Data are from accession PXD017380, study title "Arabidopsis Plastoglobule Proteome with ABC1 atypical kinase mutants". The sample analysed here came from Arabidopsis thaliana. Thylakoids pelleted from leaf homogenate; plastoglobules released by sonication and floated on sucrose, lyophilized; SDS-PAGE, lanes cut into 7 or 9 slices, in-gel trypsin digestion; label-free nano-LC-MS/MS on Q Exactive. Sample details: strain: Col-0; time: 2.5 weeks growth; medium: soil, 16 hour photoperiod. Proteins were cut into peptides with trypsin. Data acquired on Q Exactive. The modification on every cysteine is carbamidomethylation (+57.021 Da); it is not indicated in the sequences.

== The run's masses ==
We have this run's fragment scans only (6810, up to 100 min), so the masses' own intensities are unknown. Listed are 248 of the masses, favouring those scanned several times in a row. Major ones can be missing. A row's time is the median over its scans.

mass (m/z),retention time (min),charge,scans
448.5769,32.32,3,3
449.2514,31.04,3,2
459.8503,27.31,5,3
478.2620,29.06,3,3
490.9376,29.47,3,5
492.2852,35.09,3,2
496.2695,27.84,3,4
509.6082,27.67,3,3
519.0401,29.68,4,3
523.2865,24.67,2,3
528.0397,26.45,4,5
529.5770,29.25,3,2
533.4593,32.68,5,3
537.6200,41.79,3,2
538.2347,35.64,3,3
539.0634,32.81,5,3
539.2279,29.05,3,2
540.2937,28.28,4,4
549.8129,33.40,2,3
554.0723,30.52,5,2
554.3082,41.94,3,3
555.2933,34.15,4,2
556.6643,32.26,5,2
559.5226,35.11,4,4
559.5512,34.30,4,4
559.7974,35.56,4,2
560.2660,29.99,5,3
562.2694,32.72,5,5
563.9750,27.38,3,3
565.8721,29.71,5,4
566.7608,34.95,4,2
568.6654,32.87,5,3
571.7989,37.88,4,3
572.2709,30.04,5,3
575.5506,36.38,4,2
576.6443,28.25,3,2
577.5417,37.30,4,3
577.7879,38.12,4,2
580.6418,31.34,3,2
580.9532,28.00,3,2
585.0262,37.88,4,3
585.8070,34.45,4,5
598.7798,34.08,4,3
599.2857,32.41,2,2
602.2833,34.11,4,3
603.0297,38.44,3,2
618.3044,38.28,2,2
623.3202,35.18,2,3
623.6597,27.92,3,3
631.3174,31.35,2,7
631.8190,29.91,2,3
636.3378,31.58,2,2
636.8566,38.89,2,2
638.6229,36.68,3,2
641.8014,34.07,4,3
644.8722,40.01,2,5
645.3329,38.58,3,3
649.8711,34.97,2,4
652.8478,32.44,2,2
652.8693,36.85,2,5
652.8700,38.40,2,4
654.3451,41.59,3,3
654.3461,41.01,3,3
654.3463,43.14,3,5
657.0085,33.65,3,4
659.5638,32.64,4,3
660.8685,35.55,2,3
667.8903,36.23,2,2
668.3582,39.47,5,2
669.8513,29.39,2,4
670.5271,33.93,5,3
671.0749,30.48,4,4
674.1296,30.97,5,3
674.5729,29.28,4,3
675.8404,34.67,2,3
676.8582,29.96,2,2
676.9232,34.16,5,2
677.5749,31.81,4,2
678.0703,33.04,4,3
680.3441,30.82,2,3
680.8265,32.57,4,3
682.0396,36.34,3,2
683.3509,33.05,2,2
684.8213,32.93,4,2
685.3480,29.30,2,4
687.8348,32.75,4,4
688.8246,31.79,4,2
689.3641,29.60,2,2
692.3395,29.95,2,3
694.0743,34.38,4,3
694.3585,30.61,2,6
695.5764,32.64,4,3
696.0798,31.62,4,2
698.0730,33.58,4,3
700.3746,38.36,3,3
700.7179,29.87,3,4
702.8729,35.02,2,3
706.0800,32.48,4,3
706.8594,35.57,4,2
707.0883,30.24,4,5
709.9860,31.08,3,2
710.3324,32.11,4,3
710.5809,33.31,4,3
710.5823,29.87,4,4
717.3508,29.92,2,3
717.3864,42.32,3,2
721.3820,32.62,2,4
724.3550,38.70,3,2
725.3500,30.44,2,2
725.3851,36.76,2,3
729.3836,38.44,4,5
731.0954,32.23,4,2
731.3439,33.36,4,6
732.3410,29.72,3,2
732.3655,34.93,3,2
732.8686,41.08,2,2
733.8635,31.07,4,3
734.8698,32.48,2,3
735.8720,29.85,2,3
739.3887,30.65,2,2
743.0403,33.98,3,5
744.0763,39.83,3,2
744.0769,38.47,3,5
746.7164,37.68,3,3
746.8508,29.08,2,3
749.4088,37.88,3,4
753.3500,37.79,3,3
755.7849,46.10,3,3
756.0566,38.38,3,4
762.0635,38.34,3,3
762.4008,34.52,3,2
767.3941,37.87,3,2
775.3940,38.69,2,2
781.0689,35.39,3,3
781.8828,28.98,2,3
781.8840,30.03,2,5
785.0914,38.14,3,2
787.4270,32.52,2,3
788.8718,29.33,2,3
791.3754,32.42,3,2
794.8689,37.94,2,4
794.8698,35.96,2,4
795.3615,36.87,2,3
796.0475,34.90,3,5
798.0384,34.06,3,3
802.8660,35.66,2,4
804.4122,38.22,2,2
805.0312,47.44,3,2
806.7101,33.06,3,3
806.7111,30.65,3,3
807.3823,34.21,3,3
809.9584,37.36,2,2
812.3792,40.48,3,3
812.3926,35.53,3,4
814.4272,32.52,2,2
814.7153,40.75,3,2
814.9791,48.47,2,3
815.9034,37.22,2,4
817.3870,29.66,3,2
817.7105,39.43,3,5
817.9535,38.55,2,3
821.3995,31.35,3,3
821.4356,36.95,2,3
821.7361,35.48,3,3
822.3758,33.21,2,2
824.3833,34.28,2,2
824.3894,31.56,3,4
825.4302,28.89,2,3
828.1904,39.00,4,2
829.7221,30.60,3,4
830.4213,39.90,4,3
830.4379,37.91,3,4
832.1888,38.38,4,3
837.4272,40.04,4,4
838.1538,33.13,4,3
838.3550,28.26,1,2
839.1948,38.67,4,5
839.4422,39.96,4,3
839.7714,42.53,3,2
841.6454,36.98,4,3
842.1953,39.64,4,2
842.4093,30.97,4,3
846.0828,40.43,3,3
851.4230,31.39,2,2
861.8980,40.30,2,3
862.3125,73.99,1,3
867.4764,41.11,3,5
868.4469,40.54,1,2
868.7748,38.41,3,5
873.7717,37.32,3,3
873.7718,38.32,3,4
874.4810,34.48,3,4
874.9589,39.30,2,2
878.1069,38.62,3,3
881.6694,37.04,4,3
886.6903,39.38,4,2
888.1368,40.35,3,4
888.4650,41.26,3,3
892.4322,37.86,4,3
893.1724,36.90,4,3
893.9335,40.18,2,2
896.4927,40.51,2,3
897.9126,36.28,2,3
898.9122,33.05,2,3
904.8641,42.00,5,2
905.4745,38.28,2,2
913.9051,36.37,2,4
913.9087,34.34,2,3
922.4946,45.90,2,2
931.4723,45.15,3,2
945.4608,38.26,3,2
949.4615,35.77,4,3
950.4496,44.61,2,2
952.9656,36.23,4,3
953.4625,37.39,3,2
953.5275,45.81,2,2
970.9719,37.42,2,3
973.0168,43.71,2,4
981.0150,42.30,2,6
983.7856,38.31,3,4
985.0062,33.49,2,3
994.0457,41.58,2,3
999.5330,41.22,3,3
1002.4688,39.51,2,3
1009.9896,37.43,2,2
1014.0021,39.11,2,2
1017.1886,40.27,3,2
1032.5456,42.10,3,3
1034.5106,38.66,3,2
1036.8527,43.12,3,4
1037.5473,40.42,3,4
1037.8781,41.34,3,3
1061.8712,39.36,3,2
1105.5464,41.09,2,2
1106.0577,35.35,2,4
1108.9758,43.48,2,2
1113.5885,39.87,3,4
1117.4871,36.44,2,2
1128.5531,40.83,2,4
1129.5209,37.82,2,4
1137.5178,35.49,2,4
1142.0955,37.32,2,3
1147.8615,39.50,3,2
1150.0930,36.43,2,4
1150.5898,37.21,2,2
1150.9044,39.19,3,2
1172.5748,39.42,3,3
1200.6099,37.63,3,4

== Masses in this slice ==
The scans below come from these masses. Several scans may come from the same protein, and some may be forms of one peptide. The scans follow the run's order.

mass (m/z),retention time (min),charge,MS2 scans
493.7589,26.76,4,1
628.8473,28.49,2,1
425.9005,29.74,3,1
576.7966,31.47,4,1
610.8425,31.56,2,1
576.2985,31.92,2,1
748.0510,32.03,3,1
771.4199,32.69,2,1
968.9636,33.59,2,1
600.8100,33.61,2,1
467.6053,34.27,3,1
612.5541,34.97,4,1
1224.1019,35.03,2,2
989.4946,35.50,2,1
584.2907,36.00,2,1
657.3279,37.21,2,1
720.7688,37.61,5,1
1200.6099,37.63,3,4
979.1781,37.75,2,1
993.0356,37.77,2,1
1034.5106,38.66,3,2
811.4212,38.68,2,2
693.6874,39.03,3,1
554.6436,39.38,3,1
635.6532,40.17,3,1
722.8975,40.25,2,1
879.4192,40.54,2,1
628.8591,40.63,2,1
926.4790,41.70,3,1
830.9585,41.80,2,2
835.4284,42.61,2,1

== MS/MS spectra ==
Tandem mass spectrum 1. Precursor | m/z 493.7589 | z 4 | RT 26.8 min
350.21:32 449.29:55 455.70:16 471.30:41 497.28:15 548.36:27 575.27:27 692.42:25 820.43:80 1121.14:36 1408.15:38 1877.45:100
First choice: HIVVVGSMGGTNPDHPLNK, probability 0.90
From: Uncharacterized protein At5g02240 (At5g02240, Q94EG6)
Annotation: 449.29 [b4], 548.36 [b5], 820.43 [y7]

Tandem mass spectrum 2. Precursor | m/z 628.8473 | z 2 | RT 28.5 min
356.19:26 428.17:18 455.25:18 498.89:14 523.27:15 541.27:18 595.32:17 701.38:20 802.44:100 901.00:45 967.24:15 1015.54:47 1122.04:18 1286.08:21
First choice: AAVNVTADASIPK, probability 0.90
From: NADPH-dependent alkenal/one oxidoreductase, chloroplastic (AOR, Q9ZUC1)
Annotation: 356.19 [b4], 701.38 [y7], 802.44 [y8], 1015.54 [y10]

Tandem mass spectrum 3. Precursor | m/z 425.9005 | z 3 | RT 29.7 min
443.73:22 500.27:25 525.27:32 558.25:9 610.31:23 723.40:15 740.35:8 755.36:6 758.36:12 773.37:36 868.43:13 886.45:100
First choice: none found

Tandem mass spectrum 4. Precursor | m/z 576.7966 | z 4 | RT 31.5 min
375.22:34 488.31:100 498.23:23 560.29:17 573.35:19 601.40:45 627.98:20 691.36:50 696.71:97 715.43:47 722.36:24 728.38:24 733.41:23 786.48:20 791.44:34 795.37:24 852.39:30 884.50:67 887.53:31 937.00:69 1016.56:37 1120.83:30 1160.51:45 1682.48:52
First choice: SESQKEEENVKETANLLDIK, probability 0.99
From: Nucleic acid-binding, OB-fold-like protein (F24G16.250, Q9M1X8)
Annotation: 375.22 [y3], 488.31 [y4], 601.40 [y5], 696.71 [y18^3], 715.43 [y6], 786.48 [y7], 795.37 [b14^2], 852.39 [b15^2], 887.53 [y8], 937.00 [y16^2], 1016.56 [y9], 1160.51 [b10]

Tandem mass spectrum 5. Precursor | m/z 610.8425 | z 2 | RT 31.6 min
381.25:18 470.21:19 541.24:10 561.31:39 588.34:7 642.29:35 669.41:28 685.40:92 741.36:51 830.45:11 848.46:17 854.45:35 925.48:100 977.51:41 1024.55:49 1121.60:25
First choice: VPVAIVTAYCK, probability 0.99
From: At5g45170 (At5g45170, Q6NMA9)
Annotation: 470.21 [y3], 541.24 [y4], 561.31 [y10^2], 642.29 [y5], 741.36 [y6], 854.45 [y7], 925.48 [y8], 1024.55 [y9], 1121.60 [y10]

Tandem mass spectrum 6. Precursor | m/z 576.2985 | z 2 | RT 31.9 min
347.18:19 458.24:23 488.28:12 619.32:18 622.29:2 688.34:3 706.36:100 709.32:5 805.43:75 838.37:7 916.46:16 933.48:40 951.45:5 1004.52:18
First choice: FAQVSMELAR, probability 0.99
From: Copper chaperone for superoxide dismutase, chloroplastic/cytosolic (CCS, Q9LD47)
Annotation: 458.24 [y8-18^2], 488.28 [y4], 619.32 [y5], 688.34 [y6-18], 706.36 [y6], 805.43 [y7], 916.46 [y8-17], 933.48 [y8], 1004.52 [y9]

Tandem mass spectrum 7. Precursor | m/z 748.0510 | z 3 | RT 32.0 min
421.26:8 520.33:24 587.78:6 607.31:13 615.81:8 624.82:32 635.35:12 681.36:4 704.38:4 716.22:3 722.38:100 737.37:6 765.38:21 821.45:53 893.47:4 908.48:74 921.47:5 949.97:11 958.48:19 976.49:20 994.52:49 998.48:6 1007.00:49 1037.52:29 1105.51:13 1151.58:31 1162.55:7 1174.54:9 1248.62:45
First choice: TKPPPISDGTPNESVSDVFVR, probability 0.99
From: Phosphoglycerate mutase family protein (At5g62840, A0A178UQ29)
Annotation: 421.26 [y3], 520.33 [y4], 607.31 [int PPPISD], 615.81 [y11-18^2], 624.82 [y11^2], 635.35 [y5], 704.38 [y6-18], 722.38 [y6], 821.45 [y7], 893.47 [b9], 908.48 [y8], 949.97 [y18-17^2], 958.48 [y18^2], 976.49 [b10-18], 994.52 [b10], 998.48 [y19-17^2], 1007.00 [y19^2], 1037.52 [y9], 1151.58 [y10], 1248.62 [y11]

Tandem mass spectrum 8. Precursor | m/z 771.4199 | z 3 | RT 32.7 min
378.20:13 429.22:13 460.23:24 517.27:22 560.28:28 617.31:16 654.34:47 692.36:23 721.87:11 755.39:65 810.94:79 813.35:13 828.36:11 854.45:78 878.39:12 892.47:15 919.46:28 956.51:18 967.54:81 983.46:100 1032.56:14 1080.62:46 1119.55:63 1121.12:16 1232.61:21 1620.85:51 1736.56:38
First choice: TLADKYPSENLLLVTHGEGVR, probability 0.90
From: Phosphoglycerate mutase family protein (At3g60440, F4JBU0)
Annotation: 378.20 [y7^2], 517.27 [y5], 560.28 [b10^2], 654.34 [y6], 692.36 [b6], 755.39 [y7], 810.94 [y15^2], 854.45 [y8], 892.47 [y16^2], 956.51 [y17^2], 967.54 [y9], 1080.62 [y10], 1119.55 [b10], 1232.61 [b11], 1620.85 [y15]

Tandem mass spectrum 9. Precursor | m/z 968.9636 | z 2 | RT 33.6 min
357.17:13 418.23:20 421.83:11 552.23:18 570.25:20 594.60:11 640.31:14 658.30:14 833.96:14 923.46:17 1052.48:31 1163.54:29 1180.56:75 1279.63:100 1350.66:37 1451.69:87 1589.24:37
First choice: QDLETAVQEENYVEAAK, probability 0.99
From: Nuclear transport factor 2 (NTF2) family protein (At3g09250, F4IZV9)
Annotation: 357.17 [b3], 418.23 [y4], 640.31 [y11^2], 658.30 [b6], 923.46 [y8], 1052.48 [y9], 1163.54 [y10-17], 1180.56 [y10], 1279.63 [y11], 1350.66 [y12], 1451.69 [y13]

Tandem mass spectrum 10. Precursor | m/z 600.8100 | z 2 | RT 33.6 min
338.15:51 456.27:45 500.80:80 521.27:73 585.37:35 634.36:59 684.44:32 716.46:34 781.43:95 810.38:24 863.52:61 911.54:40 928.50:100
First choice: GSQFFICTIK, probability 0.90
From: Photosynthetic NDH subunit of lumenal location 5, chloroplastic (PNSL5, Q9ASS6)
Annotation: 521.27 [y4], 634.36 [y5], 781.43 [y6], 928.50 [y7]

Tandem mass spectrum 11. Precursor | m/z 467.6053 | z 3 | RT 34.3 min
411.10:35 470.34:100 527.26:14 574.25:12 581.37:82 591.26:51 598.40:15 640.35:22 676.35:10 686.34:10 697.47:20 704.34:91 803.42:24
First choice: KM[Oxidation]WELVQPLLK, probability 0.90
From: Nucleic acid-binding, OB-fold-like protein (F24G16.250, Q9M1X8)
Annotation: 470.34 [y4], 527.26 [b4-64], 581.37 [y5-17], 591.26 [b4], 598.40 [y5], 640.35 [b5-64], 676.35 [a5], 686.34 [b5-18], 697.47 [y6], 704.34 [b5], 803.42 [b6]

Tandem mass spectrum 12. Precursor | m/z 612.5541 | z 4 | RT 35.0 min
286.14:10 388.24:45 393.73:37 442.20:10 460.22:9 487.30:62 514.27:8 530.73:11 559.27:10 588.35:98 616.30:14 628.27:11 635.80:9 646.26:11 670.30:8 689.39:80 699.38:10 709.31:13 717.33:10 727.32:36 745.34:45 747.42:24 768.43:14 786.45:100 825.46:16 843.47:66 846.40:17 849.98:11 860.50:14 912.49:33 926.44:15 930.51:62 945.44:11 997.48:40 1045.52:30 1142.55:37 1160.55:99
First choice: GTSDVEGVVTLTQDDSGPTTVNVR, probability 0.99
From: Superoxide dismutase [Cu-Zn] 2, chloroplastic (CSD2, O78310)
Annotation: 388.24 [y3], 393.73 [y7^2], 487.30 [y4], 514.27 [y10-18^2], 588.35 [y5], 628.27 [b7-18], 635.80 [y12-18^2], 646.26 [b7], 689.39 [y6], 727.32 [b8-18], 745.34 [b8], 768.43 [y7-18], 786.45 [y7], 825.46 [y8-18], 843.47 [y8], 912.49 [y9-18], 930.51 [y9], 945.44 [b10], 1045.52 [y10], 1142.55 [y11-18], 1160.55 [y11]

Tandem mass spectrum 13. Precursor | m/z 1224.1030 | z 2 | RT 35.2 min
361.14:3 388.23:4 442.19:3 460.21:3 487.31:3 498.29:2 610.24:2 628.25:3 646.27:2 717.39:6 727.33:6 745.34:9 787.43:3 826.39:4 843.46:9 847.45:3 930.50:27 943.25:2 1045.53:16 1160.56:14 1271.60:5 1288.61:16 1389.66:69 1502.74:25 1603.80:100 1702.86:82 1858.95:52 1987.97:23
The same neutral mass as scan 12, at another charge and at about the same time. Recurring here: scan 12's b7, b8, y3, y4, y8, y9, y10 and y11.
First choice: GTSDVEGVVTLTQDDSGPTTVNVR, probability 0.99
From: Superoxide dismutase [Cu-Zn] 2, chloroplastic (CSD2, O78310)
Annotation: 361.14 [b4], 388.23 [y3], 442.19 [b5-18], 460.21 [b5], 487.31 [y4], 628.25 [b7-18], 646.27 [b7], 727.33 [b8-18], 745.34 [b8], 826.39 [b9-18], 843.46 [y8], 930.50 [y9], 1045.53 [y10], 1160.56 [y11], 1271.60 [y12-17], 1288.61 [y12], 1389.66 [y13], 1502.74 [y14], 1603.80 [y15], 1702.86 [y16], 1858.95 [y18], 1987.97 [y19]

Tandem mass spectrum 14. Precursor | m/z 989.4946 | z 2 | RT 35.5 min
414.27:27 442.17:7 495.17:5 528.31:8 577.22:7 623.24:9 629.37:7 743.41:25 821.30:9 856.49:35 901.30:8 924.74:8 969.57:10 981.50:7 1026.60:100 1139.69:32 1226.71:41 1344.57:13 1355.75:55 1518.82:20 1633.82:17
First choice: AGESDYESLGIINTNPVAK, probability 0.99
From: Phosphoglycerate mutase family protein (At5g62840, A0A178UQ29)
Annotation: 414.27 [y4], 495.17 [int ESDY], 528.31 [y5], 623.24 [b6], 629.37 [y6], 743.41 [y7], 821.30 [b8-18], 856.49 [y8], 969.57 [y9], 1026.60 [y10], 1139.69 [y11], 1226.71 [y12], 1355.75 [y13], 1518.82 [y14], 1633.82 [y15]

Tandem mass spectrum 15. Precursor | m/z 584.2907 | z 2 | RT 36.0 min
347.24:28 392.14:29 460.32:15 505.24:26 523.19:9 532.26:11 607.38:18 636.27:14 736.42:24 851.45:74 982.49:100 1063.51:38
First choice: NAMDEFLISK, probability 0.90
From: At5g45170 (At5g45170, Q6NMA9)
Annotation: 607.38 [y5], 736.42 [y6], 851.45 [y7], 982.49 [y8]

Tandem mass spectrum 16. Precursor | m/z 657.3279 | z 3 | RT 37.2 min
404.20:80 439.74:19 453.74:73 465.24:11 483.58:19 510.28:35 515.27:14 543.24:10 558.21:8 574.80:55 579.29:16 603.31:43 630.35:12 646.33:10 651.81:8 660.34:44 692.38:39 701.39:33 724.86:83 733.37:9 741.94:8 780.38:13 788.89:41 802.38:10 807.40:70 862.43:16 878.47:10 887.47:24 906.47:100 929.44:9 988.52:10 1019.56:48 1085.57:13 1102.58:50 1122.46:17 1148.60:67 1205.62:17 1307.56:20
First choice: not identified

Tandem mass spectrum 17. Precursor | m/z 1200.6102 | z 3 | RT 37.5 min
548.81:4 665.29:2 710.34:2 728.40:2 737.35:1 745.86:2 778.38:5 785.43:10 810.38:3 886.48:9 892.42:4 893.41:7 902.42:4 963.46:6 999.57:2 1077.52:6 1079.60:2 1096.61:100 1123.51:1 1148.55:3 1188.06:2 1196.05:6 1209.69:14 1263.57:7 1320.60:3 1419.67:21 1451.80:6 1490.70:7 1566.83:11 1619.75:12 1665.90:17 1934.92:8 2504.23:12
First choice: HAGDLGNINANADGVAETTIVDNQIPLTGPNSVVGR, probability 0.99
From: Superoxide dismutase [Cu-Zn] 2, chloroplastic (CSD2, O78310)
Annotation: 548.81 [y11^2], 665.29 [b7], 710.34 [b15^2], 728.40 [y7], 737.35 [b16-17^2], 745.86 [b16^2], 778.38 [b8], 785.43 [y8], 810.38 [b17^2], 886.48 [y9], 892.42 [b9], 902.42 [b19-18^2], 963.46 [b10], 999.57 [y10], 1077.52 [b11], 1079.60 [y11-17], 1096.61 [y11], 1123.51 [b23-17^2], 1148.55 [b12], 1196.05 [b24^2], 1209.69 [y12], 1263.57 [b13], 1320.60 [b14], 1419.67 [b15], 1451.80 [y14], 1490.70 [b16], 1566.83 [y15], 1619.75 [b17], 1665.90 [y16], 1934.92 [b20], 2504.23 [b25]

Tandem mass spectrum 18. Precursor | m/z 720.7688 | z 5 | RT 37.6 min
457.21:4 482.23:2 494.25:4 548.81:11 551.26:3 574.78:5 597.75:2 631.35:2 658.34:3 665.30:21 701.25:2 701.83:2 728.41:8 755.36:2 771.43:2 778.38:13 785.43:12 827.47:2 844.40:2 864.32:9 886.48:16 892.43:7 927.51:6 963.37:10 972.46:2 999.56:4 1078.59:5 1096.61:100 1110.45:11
Same neutral mass as scan 17, in a different charge state and at about the same time. Shared peaks include scan 17's b8, b9, y7, y8, y9, y10, y11 and y11^2.
First choice: HAGDLGNINANADGVAETTIVDNQIPLTGPNSVVGR, probability 0.90
From: Superoxide dismutase [Cu-Zn] 2, chloroplastic (CSD2, O78310)
Annotation: 457.21 [int VDNQ], 482.23 [b10^2], 548.81 [y11^2], 551.26 [b6], 574.78 [b12^2], 631.35 [y6], 665.30 [b7], 701.83 [b15-17^2], 728.41 [y7], 778.38 [b8], 785.43 [y8], 886.48 [y9], 892.43 [b9], 999.56 [y10], 1078.59 [y11-18], 1096.61 [y11]

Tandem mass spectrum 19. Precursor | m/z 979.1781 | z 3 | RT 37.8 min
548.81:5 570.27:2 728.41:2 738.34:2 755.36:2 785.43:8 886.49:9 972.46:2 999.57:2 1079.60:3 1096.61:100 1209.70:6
Relative to scan 18, this peptide measures about 664.30 Da lighter. Shared peaks include scan 18's y7, y8, y9, y10, y11 and y11^2.
First choice: INANADGVAETTIVDNQIPLTGPNSVVGR, probability 0.90
From: Superoxide dismutase [Cu-Zn] 2, chloroplastic (CSD2, O78310)
Annotation: 548.81 [y11^2], 728.41 [y7], 738.34 [b8-17], 755.36 [b8], 785.43 [y8], 886.49 [y9], 999.57 [y10], 1079.60 [y11-17], 1096.61 [y11], 1209.70 [y12]

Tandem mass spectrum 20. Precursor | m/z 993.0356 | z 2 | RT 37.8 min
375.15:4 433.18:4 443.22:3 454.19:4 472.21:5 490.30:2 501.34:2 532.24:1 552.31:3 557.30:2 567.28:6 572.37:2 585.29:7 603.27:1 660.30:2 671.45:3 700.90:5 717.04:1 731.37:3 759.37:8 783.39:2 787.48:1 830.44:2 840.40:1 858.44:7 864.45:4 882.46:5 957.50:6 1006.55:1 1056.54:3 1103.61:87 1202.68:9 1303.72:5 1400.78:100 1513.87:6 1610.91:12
First choice: ATDSPLPTVPGYDVAGVVVK, probability 0.99
From: NADPH-dependent alkenal/one oxidoreductase, chloroplastic (AOR, Q9ZUC1)
Annotation: 375.15 [b4], 454.19 [b5-18], 472.21 [b5], 501.34 [y5], 532.24 [int PGYDV], 552.31 [y11^2], 557.30 [a6], 567.28 [b6-18], 572.37 [y6], 585.29 [b6], 671.45 [y7], 700.90 [y14^2], 783.39 [b8], 864.45 [b9-18], 882.46 [b9], 957.50 [y19^2], 1006.55 [y10], 1103.61 [y11], 1202.68 [y12], 1303.72 [y13], 1400.78 [y14], 1513.87 [y15], 1610.91 [y16]

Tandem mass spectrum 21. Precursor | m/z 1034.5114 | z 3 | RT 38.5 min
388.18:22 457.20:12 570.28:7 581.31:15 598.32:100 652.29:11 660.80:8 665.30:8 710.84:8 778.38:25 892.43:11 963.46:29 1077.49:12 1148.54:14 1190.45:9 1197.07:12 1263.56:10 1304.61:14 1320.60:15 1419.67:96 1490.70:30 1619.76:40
Relative to scan 18, this peptide measures about 498.30 Da lighter. The peaks in common include that scan's b7, b8 and b9. Shifted by that mass: that scan's y9 to 388.18 (y4 here), y11 to 598.32 (y6 here).
First choice: HAGDLGNINANADGVAETTIVDNQIPLTGPN, probability 0.90
From: Superoxide dismutase [Cu-Zn] 2, chloroplastic (CSD2, O78310)
Annotation: 388.18 [y4], 457.20 [int VDNQ], 598.32 [y6], 652.29 [b14-17^2], 660.80 [b14^2], 665.30 [b7], 778.38 [b8], 892.43 [b9], 963.46 [b10], 1077.49 [b11], 1148.54 [b12], 1263.56 [b13], 1320.60 [b14], 1419.67 [b15], 1490.70 [b16], 1619.76 [b17]

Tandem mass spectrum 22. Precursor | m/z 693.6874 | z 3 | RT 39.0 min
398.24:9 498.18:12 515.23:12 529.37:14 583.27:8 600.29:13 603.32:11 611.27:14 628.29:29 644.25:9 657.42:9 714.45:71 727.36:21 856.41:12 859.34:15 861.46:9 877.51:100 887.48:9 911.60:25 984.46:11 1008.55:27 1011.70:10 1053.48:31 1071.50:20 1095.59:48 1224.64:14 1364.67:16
First choice: VIGDNEVEQSMYGQLVLGK, probability 0.99
From: At5g45170 (At5g45170, Q6NMA9)
Annotation: 398.24 [int GQLV], 529.37 [y5], 603.32 [y11-18^2], 611.27 [b6-17], 628.29 [b6], 657.42 [y6], 714.45 [y7], 727.36 [b7], 856.41 [b8], 877.51 [y8], 984.46 [b9], 1008.55 [y9], 1053.48 [b10-18], 1071.50 [b10], 1095.59 [y10]

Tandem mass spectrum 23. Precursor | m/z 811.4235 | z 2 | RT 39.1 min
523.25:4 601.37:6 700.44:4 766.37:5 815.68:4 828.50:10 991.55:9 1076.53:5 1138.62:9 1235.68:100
First choice: GSNQPFYQVLVDVR, probability 0.90
From: Clp protease adapter protein ClpF, chloroplastic (CLPF, Q67Y99)
Annotation: 601.37 [y5], 700.44 [y6], 828.50 [y7], 991.55 [y8], 1138.62 [y9], 1235.68 [y10]

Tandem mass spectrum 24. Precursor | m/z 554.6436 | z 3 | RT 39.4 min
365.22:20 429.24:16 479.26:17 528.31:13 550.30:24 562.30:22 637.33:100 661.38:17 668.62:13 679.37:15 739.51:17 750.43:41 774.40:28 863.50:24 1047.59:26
First choice: SDIIVSPSILSANFAK, probability 0.99
From: Ribulose-5-phosphate-3-epimerase, chloroplastic (RPE, Q9SAU2)
Annotation: 365.22 [y3], 429.24 [b4], 479.26 [y4], 550.30 [y5], 637.33 [y6], 750.43 [y7], 863.50 [y8], 1047.59 [y10]

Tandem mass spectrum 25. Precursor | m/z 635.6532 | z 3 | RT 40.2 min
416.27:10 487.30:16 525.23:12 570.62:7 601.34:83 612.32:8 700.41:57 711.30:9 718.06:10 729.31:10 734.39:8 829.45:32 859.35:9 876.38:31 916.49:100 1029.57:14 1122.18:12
First choice: EGQLDEGFLSEVNAQLR, probability 0.99
From: Uncharacterized protein (At2g21385, A0A654EUS8)
Annotation: 416.27 [y3], 487.30 [y4], 525.23 [b5-18], 601.34 [y5], 700.41 [y6], 711.30 [b7-18], 729.31 [b7], 829.45 [y7], 859.35 [b8-17], 876.38 [b8], 916.49 [y8], 1029.57 [y9]

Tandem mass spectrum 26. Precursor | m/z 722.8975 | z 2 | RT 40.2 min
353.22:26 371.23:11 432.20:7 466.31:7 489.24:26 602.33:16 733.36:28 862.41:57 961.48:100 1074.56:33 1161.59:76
First choice: VALSIVEMLGQER, probability 0.99
From: At5g45170 (At5g45170, Q6NMA9)
Annotation: 353.22 [b4-18], 371.23 [b4], 489.24 [y4], 602.33 [y5], 733.36 [y6], 862.41 [y7], 961.48 [y8], 1074.56 [y9], 1161.59 [y10]

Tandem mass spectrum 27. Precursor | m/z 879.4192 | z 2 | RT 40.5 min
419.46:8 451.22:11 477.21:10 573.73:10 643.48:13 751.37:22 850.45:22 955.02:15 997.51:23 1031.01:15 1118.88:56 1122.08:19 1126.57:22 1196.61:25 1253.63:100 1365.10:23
First choice: GSSSWGAQFVSNVFER, probability 0.90
From: Nuclear transport factor 2 (NTF2) family protein (At3g09250, F4IZV9)
Annotation: 451.22 [y3], 751.37 [y6], 850.45 [y7], 997.51 [y8], 1196.61 [y10], 1253.63 [y11]

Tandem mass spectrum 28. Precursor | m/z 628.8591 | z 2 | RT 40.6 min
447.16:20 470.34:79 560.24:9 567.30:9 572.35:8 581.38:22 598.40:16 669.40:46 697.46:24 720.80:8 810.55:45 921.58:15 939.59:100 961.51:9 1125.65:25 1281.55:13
Compared with scan 11, the neutral mass is about 144.09 Da lighter. Recurring here: scan 11's y4, y5 and y6.
First choice: MWELVQPLLK, probability 0.99
From: Nucleic acid-binding, OB-fold-like protein (F24G16.250, Q9M1X8)
Annotation: 470.34 [y4], 581.38 [y5-17], 598.40 [y5], 697.46 [y6], 810.55 [y7], 921.58 [y8-18], 939.59 [y8], 1125.65 [y9]

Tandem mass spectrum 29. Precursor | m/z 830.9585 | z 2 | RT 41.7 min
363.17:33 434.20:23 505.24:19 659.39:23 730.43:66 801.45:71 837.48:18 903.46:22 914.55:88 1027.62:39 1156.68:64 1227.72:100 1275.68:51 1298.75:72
First choice: AYQAAEIIAAINGISR, probability 0.99
From: Phosphoglycerate mutase family protein (At5g62840, A0A178UQ29)
Annotation: 363.17 [b3], 505.24 [b5], 659.39 [y6], 730.43 [y7], 914.55 [y9], 1027.62 [y10], 1156.68 [y11], 1227.72 [y12], 1298.75 [y13]

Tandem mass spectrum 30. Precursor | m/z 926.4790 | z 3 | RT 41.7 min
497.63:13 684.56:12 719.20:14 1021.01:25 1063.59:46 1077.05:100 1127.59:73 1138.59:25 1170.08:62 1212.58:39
First choice: IDPLWLDTAARPWDPPLVQDGM[Oxidation]VR, probability 0.60
From: Phosphoglycerate mutase family protein (At3g60440, F4JBU0), if the peptide is right
Annotation: 1063.59 [y10-64], 1077.05 [y19^2], 1127.59 [y10], 1170.08 [y20^2]

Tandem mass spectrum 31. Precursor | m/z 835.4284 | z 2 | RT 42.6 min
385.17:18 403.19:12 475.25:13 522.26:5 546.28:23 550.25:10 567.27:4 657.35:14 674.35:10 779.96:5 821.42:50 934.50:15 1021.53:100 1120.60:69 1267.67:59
First choice: DSSLFVSIFQAQAEK, probability 0.99
From: Fatty-acid-binding protein 3, chloroplastic (FAP3, Q9C8L2)
Annotation: 385.17 [b4-18], 403.19 [b4], 475.25 [y4], 522.26 [a5], 550.25 [b5], 674.35 [y6], 821.42 [y7], 934.50 [y8], 1021.53 [y9], 1120.60 [y10], 1267.67 [y11]

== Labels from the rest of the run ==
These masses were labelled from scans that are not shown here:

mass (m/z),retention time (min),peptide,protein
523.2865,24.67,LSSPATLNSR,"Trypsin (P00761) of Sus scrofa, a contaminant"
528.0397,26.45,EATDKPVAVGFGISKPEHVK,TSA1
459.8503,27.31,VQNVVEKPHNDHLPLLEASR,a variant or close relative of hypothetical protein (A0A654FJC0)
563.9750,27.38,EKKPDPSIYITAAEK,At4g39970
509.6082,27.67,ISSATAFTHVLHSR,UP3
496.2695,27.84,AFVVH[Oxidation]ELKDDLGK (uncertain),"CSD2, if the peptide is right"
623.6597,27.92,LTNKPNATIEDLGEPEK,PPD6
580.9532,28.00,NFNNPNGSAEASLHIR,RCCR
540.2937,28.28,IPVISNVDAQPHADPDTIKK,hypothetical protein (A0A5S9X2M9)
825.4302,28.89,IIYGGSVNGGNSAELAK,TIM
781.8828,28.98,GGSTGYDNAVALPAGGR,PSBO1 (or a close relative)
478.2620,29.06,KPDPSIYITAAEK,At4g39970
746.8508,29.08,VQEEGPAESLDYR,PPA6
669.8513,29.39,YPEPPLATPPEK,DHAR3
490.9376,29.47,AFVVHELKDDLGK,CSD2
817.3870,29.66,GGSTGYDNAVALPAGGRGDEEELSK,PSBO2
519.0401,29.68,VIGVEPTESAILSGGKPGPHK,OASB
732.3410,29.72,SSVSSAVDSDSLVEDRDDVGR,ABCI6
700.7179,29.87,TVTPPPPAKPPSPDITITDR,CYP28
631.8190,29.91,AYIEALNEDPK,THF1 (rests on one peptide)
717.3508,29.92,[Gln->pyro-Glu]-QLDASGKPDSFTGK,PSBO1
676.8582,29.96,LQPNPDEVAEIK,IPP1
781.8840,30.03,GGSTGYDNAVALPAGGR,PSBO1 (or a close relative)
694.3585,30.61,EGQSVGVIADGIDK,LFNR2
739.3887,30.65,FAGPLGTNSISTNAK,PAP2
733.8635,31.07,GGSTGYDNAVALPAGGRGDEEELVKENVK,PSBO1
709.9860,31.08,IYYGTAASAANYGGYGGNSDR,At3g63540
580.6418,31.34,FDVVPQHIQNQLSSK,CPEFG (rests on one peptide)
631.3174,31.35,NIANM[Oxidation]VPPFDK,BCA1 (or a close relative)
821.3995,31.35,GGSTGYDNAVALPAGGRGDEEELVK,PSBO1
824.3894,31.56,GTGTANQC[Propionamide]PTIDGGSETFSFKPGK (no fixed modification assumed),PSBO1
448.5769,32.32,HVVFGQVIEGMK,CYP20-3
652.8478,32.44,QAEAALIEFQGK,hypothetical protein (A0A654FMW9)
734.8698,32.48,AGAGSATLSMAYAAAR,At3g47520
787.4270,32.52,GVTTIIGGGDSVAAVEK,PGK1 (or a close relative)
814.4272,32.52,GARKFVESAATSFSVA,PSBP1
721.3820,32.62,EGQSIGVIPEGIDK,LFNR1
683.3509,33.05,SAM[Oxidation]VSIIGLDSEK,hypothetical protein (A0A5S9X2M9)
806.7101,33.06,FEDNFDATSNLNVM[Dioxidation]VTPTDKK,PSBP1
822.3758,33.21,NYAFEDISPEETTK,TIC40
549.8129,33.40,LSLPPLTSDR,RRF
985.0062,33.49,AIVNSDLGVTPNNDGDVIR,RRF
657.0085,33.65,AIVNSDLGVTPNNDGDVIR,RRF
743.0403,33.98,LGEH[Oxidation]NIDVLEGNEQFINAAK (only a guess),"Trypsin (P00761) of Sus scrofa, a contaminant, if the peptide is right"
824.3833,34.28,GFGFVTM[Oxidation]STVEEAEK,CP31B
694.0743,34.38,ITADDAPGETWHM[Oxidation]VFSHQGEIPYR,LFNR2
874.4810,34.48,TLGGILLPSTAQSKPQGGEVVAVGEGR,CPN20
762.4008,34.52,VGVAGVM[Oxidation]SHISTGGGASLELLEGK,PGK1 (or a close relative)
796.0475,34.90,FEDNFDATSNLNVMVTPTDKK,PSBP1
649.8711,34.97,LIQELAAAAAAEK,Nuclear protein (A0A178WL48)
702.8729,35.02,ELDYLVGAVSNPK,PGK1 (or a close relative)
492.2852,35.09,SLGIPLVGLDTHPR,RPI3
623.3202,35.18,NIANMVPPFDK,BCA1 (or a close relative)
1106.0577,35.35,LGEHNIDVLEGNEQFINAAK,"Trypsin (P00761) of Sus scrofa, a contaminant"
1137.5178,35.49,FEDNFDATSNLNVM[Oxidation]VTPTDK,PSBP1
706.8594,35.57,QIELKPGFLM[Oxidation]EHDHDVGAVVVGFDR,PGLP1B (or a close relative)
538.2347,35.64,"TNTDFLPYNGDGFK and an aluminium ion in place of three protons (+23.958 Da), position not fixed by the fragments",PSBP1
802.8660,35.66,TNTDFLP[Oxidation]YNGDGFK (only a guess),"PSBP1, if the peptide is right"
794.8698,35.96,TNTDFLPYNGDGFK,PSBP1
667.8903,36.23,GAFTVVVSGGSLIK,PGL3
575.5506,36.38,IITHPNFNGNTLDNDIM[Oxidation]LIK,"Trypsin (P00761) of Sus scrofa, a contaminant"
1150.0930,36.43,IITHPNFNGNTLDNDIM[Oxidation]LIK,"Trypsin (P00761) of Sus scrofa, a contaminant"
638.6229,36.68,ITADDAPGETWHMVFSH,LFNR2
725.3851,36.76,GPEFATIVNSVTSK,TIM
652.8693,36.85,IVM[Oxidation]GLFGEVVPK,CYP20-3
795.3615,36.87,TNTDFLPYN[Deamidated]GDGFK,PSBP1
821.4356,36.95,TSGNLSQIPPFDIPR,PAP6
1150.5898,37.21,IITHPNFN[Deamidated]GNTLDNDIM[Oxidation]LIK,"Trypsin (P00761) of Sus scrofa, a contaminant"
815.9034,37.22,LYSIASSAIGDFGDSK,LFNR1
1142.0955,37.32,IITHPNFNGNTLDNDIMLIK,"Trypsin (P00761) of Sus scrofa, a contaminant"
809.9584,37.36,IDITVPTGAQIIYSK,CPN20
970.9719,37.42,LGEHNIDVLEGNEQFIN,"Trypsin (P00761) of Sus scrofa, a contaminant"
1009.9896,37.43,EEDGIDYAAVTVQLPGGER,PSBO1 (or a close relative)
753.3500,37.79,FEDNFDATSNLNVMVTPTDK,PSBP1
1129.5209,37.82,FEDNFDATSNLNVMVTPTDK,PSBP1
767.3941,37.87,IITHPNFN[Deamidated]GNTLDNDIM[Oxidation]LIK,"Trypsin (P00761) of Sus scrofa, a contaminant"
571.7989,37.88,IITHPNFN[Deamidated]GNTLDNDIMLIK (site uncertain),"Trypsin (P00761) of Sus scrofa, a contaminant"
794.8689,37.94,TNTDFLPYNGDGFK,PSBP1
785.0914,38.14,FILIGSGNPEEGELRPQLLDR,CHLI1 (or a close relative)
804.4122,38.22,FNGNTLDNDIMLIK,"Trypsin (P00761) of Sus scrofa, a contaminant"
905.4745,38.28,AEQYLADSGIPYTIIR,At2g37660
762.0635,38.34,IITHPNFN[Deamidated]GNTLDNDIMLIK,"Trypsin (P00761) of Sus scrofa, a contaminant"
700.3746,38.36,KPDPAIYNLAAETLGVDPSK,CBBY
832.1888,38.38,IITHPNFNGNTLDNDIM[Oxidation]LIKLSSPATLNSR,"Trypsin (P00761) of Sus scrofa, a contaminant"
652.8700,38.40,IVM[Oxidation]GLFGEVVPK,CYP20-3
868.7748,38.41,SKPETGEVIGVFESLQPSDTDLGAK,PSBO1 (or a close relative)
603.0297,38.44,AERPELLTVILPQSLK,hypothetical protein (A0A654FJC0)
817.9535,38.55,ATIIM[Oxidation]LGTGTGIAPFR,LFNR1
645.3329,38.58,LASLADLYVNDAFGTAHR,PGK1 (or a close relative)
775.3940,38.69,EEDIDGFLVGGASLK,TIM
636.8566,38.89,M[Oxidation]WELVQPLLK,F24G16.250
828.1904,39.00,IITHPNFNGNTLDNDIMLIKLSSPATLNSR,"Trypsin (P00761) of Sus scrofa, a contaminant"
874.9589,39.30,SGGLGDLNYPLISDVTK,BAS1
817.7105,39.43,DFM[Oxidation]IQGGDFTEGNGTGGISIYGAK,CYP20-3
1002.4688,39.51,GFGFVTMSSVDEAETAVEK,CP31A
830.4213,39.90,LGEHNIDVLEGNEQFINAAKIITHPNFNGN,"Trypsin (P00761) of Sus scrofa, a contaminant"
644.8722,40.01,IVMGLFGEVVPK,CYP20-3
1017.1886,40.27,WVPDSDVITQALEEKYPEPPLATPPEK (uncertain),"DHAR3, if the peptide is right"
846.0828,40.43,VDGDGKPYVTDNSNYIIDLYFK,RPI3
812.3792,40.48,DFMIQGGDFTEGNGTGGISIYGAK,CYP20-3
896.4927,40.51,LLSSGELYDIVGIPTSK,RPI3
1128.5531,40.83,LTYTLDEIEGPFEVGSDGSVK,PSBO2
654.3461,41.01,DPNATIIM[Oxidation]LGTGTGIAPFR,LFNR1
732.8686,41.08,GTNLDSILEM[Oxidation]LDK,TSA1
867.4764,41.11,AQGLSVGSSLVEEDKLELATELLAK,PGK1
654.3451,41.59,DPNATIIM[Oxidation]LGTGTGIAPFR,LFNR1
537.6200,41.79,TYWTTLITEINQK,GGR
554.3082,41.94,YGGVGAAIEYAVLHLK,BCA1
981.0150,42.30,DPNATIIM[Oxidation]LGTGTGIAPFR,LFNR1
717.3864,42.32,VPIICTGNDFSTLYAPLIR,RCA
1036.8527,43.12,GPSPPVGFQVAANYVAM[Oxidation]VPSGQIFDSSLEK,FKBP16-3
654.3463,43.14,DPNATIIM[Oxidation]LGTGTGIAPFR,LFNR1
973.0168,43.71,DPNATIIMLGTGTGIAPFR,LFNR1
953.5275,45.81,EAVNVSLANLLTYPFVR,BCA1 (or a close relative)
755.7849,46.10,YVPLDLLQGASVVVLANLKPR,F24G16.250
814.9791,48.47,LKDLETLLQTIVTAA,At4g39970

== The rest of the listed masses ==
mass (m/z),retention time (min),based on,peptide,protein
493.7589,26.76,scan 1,HIVVVGSMGGTNPDHPLNK,At5g02240
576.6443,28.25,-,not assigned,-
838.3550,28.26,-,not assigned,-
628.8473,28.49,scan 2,AAVNVTADASIPK,AOR
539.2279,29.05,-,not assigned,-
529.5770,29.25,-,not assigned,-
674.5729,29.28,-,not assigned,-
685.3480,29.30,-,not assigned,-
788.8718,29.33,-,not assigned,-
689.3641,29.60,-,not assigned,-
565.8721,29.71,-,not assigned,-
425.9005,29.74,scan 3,not assigned,-
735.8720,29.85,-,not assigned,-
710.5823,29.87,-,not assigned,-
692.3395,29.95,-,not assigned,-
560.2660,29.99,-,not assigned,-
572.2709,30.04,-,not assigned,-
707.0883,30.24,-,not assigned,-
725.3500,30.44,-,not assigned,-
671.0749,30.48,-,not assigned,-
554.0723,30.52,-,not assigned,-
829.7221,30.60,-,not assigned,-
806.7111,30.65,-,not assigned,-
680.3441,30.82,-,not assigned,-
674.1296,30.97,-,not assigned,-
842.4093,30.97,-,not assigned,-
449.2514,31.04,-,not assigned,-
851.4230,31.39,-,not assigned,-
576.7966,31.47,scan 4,SESQKEEENVKETANLLDIK,F24G16.250
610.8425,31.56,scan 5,VPVAIVTAYCK,At5g45170 (Q6NMA9)
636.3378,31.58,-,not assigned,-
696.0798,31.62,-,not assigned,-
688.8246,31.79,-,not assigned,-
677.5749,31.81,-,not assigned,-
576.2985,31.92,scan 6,FAQVSMELAR,CCS
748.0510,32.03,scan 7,TKPPPISDGTPNESVSDVFVR,Phosphoglycerate mutase family protein (A0A178UQ29)
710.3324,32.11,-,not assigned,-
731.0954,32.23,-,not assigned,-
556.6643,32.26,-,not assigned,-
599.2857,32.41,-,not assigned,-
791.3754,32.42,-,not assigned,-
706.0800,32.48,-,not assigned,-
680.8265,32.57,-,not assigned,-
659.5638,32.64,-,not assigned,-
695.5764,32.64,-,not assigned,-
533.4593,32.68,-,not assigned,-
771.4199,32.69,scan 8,TLADKYPSENLLLVTHGEGVR,Phosphoglycerate mutase family protein (F4JBU0)
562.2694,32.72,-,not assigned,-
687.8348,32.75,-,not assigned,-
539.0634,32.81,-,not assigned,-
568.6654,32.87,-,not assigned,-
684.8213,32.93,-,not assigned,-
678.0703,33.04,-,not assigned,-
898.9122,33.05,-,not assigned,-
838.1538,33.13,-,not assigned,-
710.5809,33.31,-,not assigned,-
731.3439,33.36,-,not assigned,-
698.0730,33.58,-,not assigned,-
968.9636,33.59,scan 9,QDLETAVQEENYVEAAK,Nuclear transport factor 2 (NTF2) family protein (F4IZV9)
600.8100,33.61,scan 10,GSQFFICTIK,PNSL5
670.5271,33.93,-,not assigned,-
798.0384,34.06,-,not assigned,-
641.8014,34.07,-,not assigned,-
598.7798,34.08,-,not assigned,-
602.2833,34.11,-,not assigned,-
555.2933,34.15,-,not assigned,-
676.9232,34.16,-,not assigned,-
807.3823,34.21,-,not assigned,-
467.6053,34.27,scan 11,KM[Oxidation]WELVQPLLK,F24G16.250
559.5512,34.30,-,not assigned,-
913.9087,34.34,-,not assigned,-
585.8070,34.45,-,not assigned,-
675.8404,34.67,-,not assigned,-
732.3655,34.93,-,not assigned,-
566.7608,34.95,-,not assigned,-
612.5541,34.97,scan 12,GTSDVEGVVTLTQDDSGPTTVNVR,CSD2
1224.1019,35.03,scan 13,GTSDVEGVVTLTQDDSGPTTVNVR,CSD2
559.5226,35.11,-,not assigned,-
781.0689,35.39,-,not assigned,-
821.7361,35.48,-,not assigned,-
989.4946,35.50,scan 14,AGESDYESLGIINTNPVAK,Phosphoglycerate mutase family protein (A0A178UQ29)
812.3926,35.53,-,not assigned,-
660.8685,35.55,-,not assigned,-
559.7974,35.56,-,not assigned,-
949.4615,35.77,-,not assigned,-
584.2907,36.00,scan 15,NAMDEFLISK,At5g45170 (Q6NMA9)
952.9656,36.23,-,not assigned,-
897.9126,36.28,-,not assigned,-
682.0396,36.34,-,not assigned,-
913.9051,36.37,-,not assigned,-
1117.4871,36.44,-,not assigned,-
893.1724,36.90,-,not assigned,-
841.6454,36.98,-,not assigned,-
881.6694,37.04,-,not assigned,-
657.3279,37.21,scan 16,not assigned,-
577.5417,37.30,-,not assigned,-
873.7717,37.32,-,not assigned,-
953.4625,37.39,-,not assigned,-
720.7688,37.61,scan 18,HAGDLGNINANADGVAETTIVDNQIPLTGPNSVVGR,CSD2
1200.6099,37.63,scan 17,HAGDLGNINANADGVAETTIVDNQIPLTGPNSVVGR,CSD2
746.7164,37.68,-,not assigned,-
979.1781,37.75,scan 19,INANADGVAETTIVDNQIPLTGPNSVVGR,CSD2
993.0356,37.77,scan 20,ATDSPLPTVPGYDVAGVVVK,AOR
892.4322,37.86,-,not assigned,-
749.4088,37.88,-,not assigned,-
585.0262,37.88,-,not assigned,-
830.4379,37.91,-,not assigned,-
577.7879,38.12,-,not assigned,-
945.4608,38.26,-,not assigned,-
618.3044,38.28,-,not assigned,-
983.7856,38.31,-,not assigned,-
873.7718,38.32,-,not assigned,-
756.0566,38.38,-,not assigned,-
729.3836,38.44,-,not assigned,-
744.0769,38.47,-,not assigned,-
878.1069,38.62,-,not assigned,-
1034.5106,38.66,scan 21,HAGDLGNINANADGVAETTIVDNQIPLTGPN,CSD2
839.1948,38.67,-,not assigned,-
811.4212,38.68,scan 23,GSNQPFYQVLVDVR,CLPF
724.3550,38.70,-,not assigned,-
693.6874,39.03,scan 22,VIGDNEVEQSMYGQLVLGK,At5g45170 (Q6NMA9)
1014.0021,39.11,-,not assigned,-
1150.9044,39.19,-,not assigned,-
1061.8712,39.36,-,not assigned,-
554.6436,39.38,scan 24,SDIIVSPSILSANFAK,RPE
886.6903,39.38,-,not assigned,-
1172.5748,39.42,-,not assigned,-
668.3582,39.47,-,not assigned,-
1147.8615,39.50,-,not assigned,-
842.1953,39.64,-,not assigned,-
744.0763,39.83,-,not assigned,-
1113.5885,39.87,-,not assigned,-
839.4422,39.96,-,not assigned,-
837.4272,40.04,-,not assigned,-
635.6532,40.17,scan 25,EGQLDEGFLSEVNAQLR,Uncharacterized protein (A0A654EUS8)
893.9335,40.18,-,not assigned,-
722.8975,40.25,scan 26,VALSIVEMLGQER,At5g45170 (Q6NMA9)
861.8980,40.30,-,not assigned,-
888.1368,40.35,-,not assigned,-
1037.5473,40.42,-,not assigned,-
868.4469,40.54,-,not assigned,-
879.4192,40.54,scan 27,GSSSWGAQFVSNVFER,Nuclear transport factor 2 (NTF2) family protein (F4IZV9)
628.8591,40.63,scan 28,MWELVQPLLK,F24G16.250
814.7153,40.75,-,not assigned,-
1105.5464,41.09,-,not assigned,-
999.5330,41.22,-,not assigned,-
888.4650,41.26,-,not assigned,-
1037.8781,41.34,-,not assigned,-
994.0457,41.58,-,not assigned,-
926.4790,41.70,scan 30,IDPLWLDTAARPWDPPLVQDGM[Oxidation]VR (uncertain),"Phosphoglycerate mutase family protein (F4JBU0), if the peptide is right"
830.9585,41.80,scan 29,AYQAAEIIAAINGISR,Phosphoglycerate mutase family protein (A0A178UQ29)
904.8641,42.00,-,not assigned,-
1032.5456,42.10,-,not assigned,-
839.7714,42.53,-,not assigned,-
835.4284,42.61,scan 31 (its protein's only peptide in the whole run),DSSLFVSIFQAQAEK,FAP3 (rests on one peptide)
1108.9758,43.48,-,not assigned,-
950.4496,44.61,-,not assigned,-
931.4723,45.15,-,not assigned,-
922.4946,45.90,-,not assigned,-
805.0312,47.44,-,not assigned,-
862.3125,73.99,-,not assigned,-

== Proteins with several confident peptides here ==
- Scans 2 and 20: 2 peptides of NADPH-dependent alkenal/one oxidoreductase, chloroplastic (AOR, Q9ZUC1). These scans cover residues 64-76 and 131-150 of its 386 residues.
- Scans 4, 11 and 28: 3 peptides of Nucleic acid-binding, OB-fold-like protein (F24G16.250, Q9M1X8). These scans cover residues 93-112 and 231-241 of its 273 residues.
- Scans 5, 15, 22 and 26: 4 peptides of At5g45170 (At5g45170, Q6NMA9). These scans cover residues 165-174, 194-204, 209-221 and 227-245 of its 372 residues.
- Scans 7, 14 and 29: 3 peptides of Phosphoglycerate mutase family protein (At5g62840, A0A178UQ29). These scans cover residues 83-101, 143-158 and 197-217 of its 297 residues.
- Scans 9 and 27: 2 peptides of Nuclear transport factor 2 (NTF2) family protein (At3g09250, F4IZV9). These scans cover residues 78-94 and 198-213 of its 246 residues.
- Scans 12, 13, 17, 18, 19 and 21: 4 peptides of Superoxide dismutase [Cu-Zn] 2, chloroplastic (CSD2, O78310). These scans cover residues 73-96 and 142-177 of its 216 residues.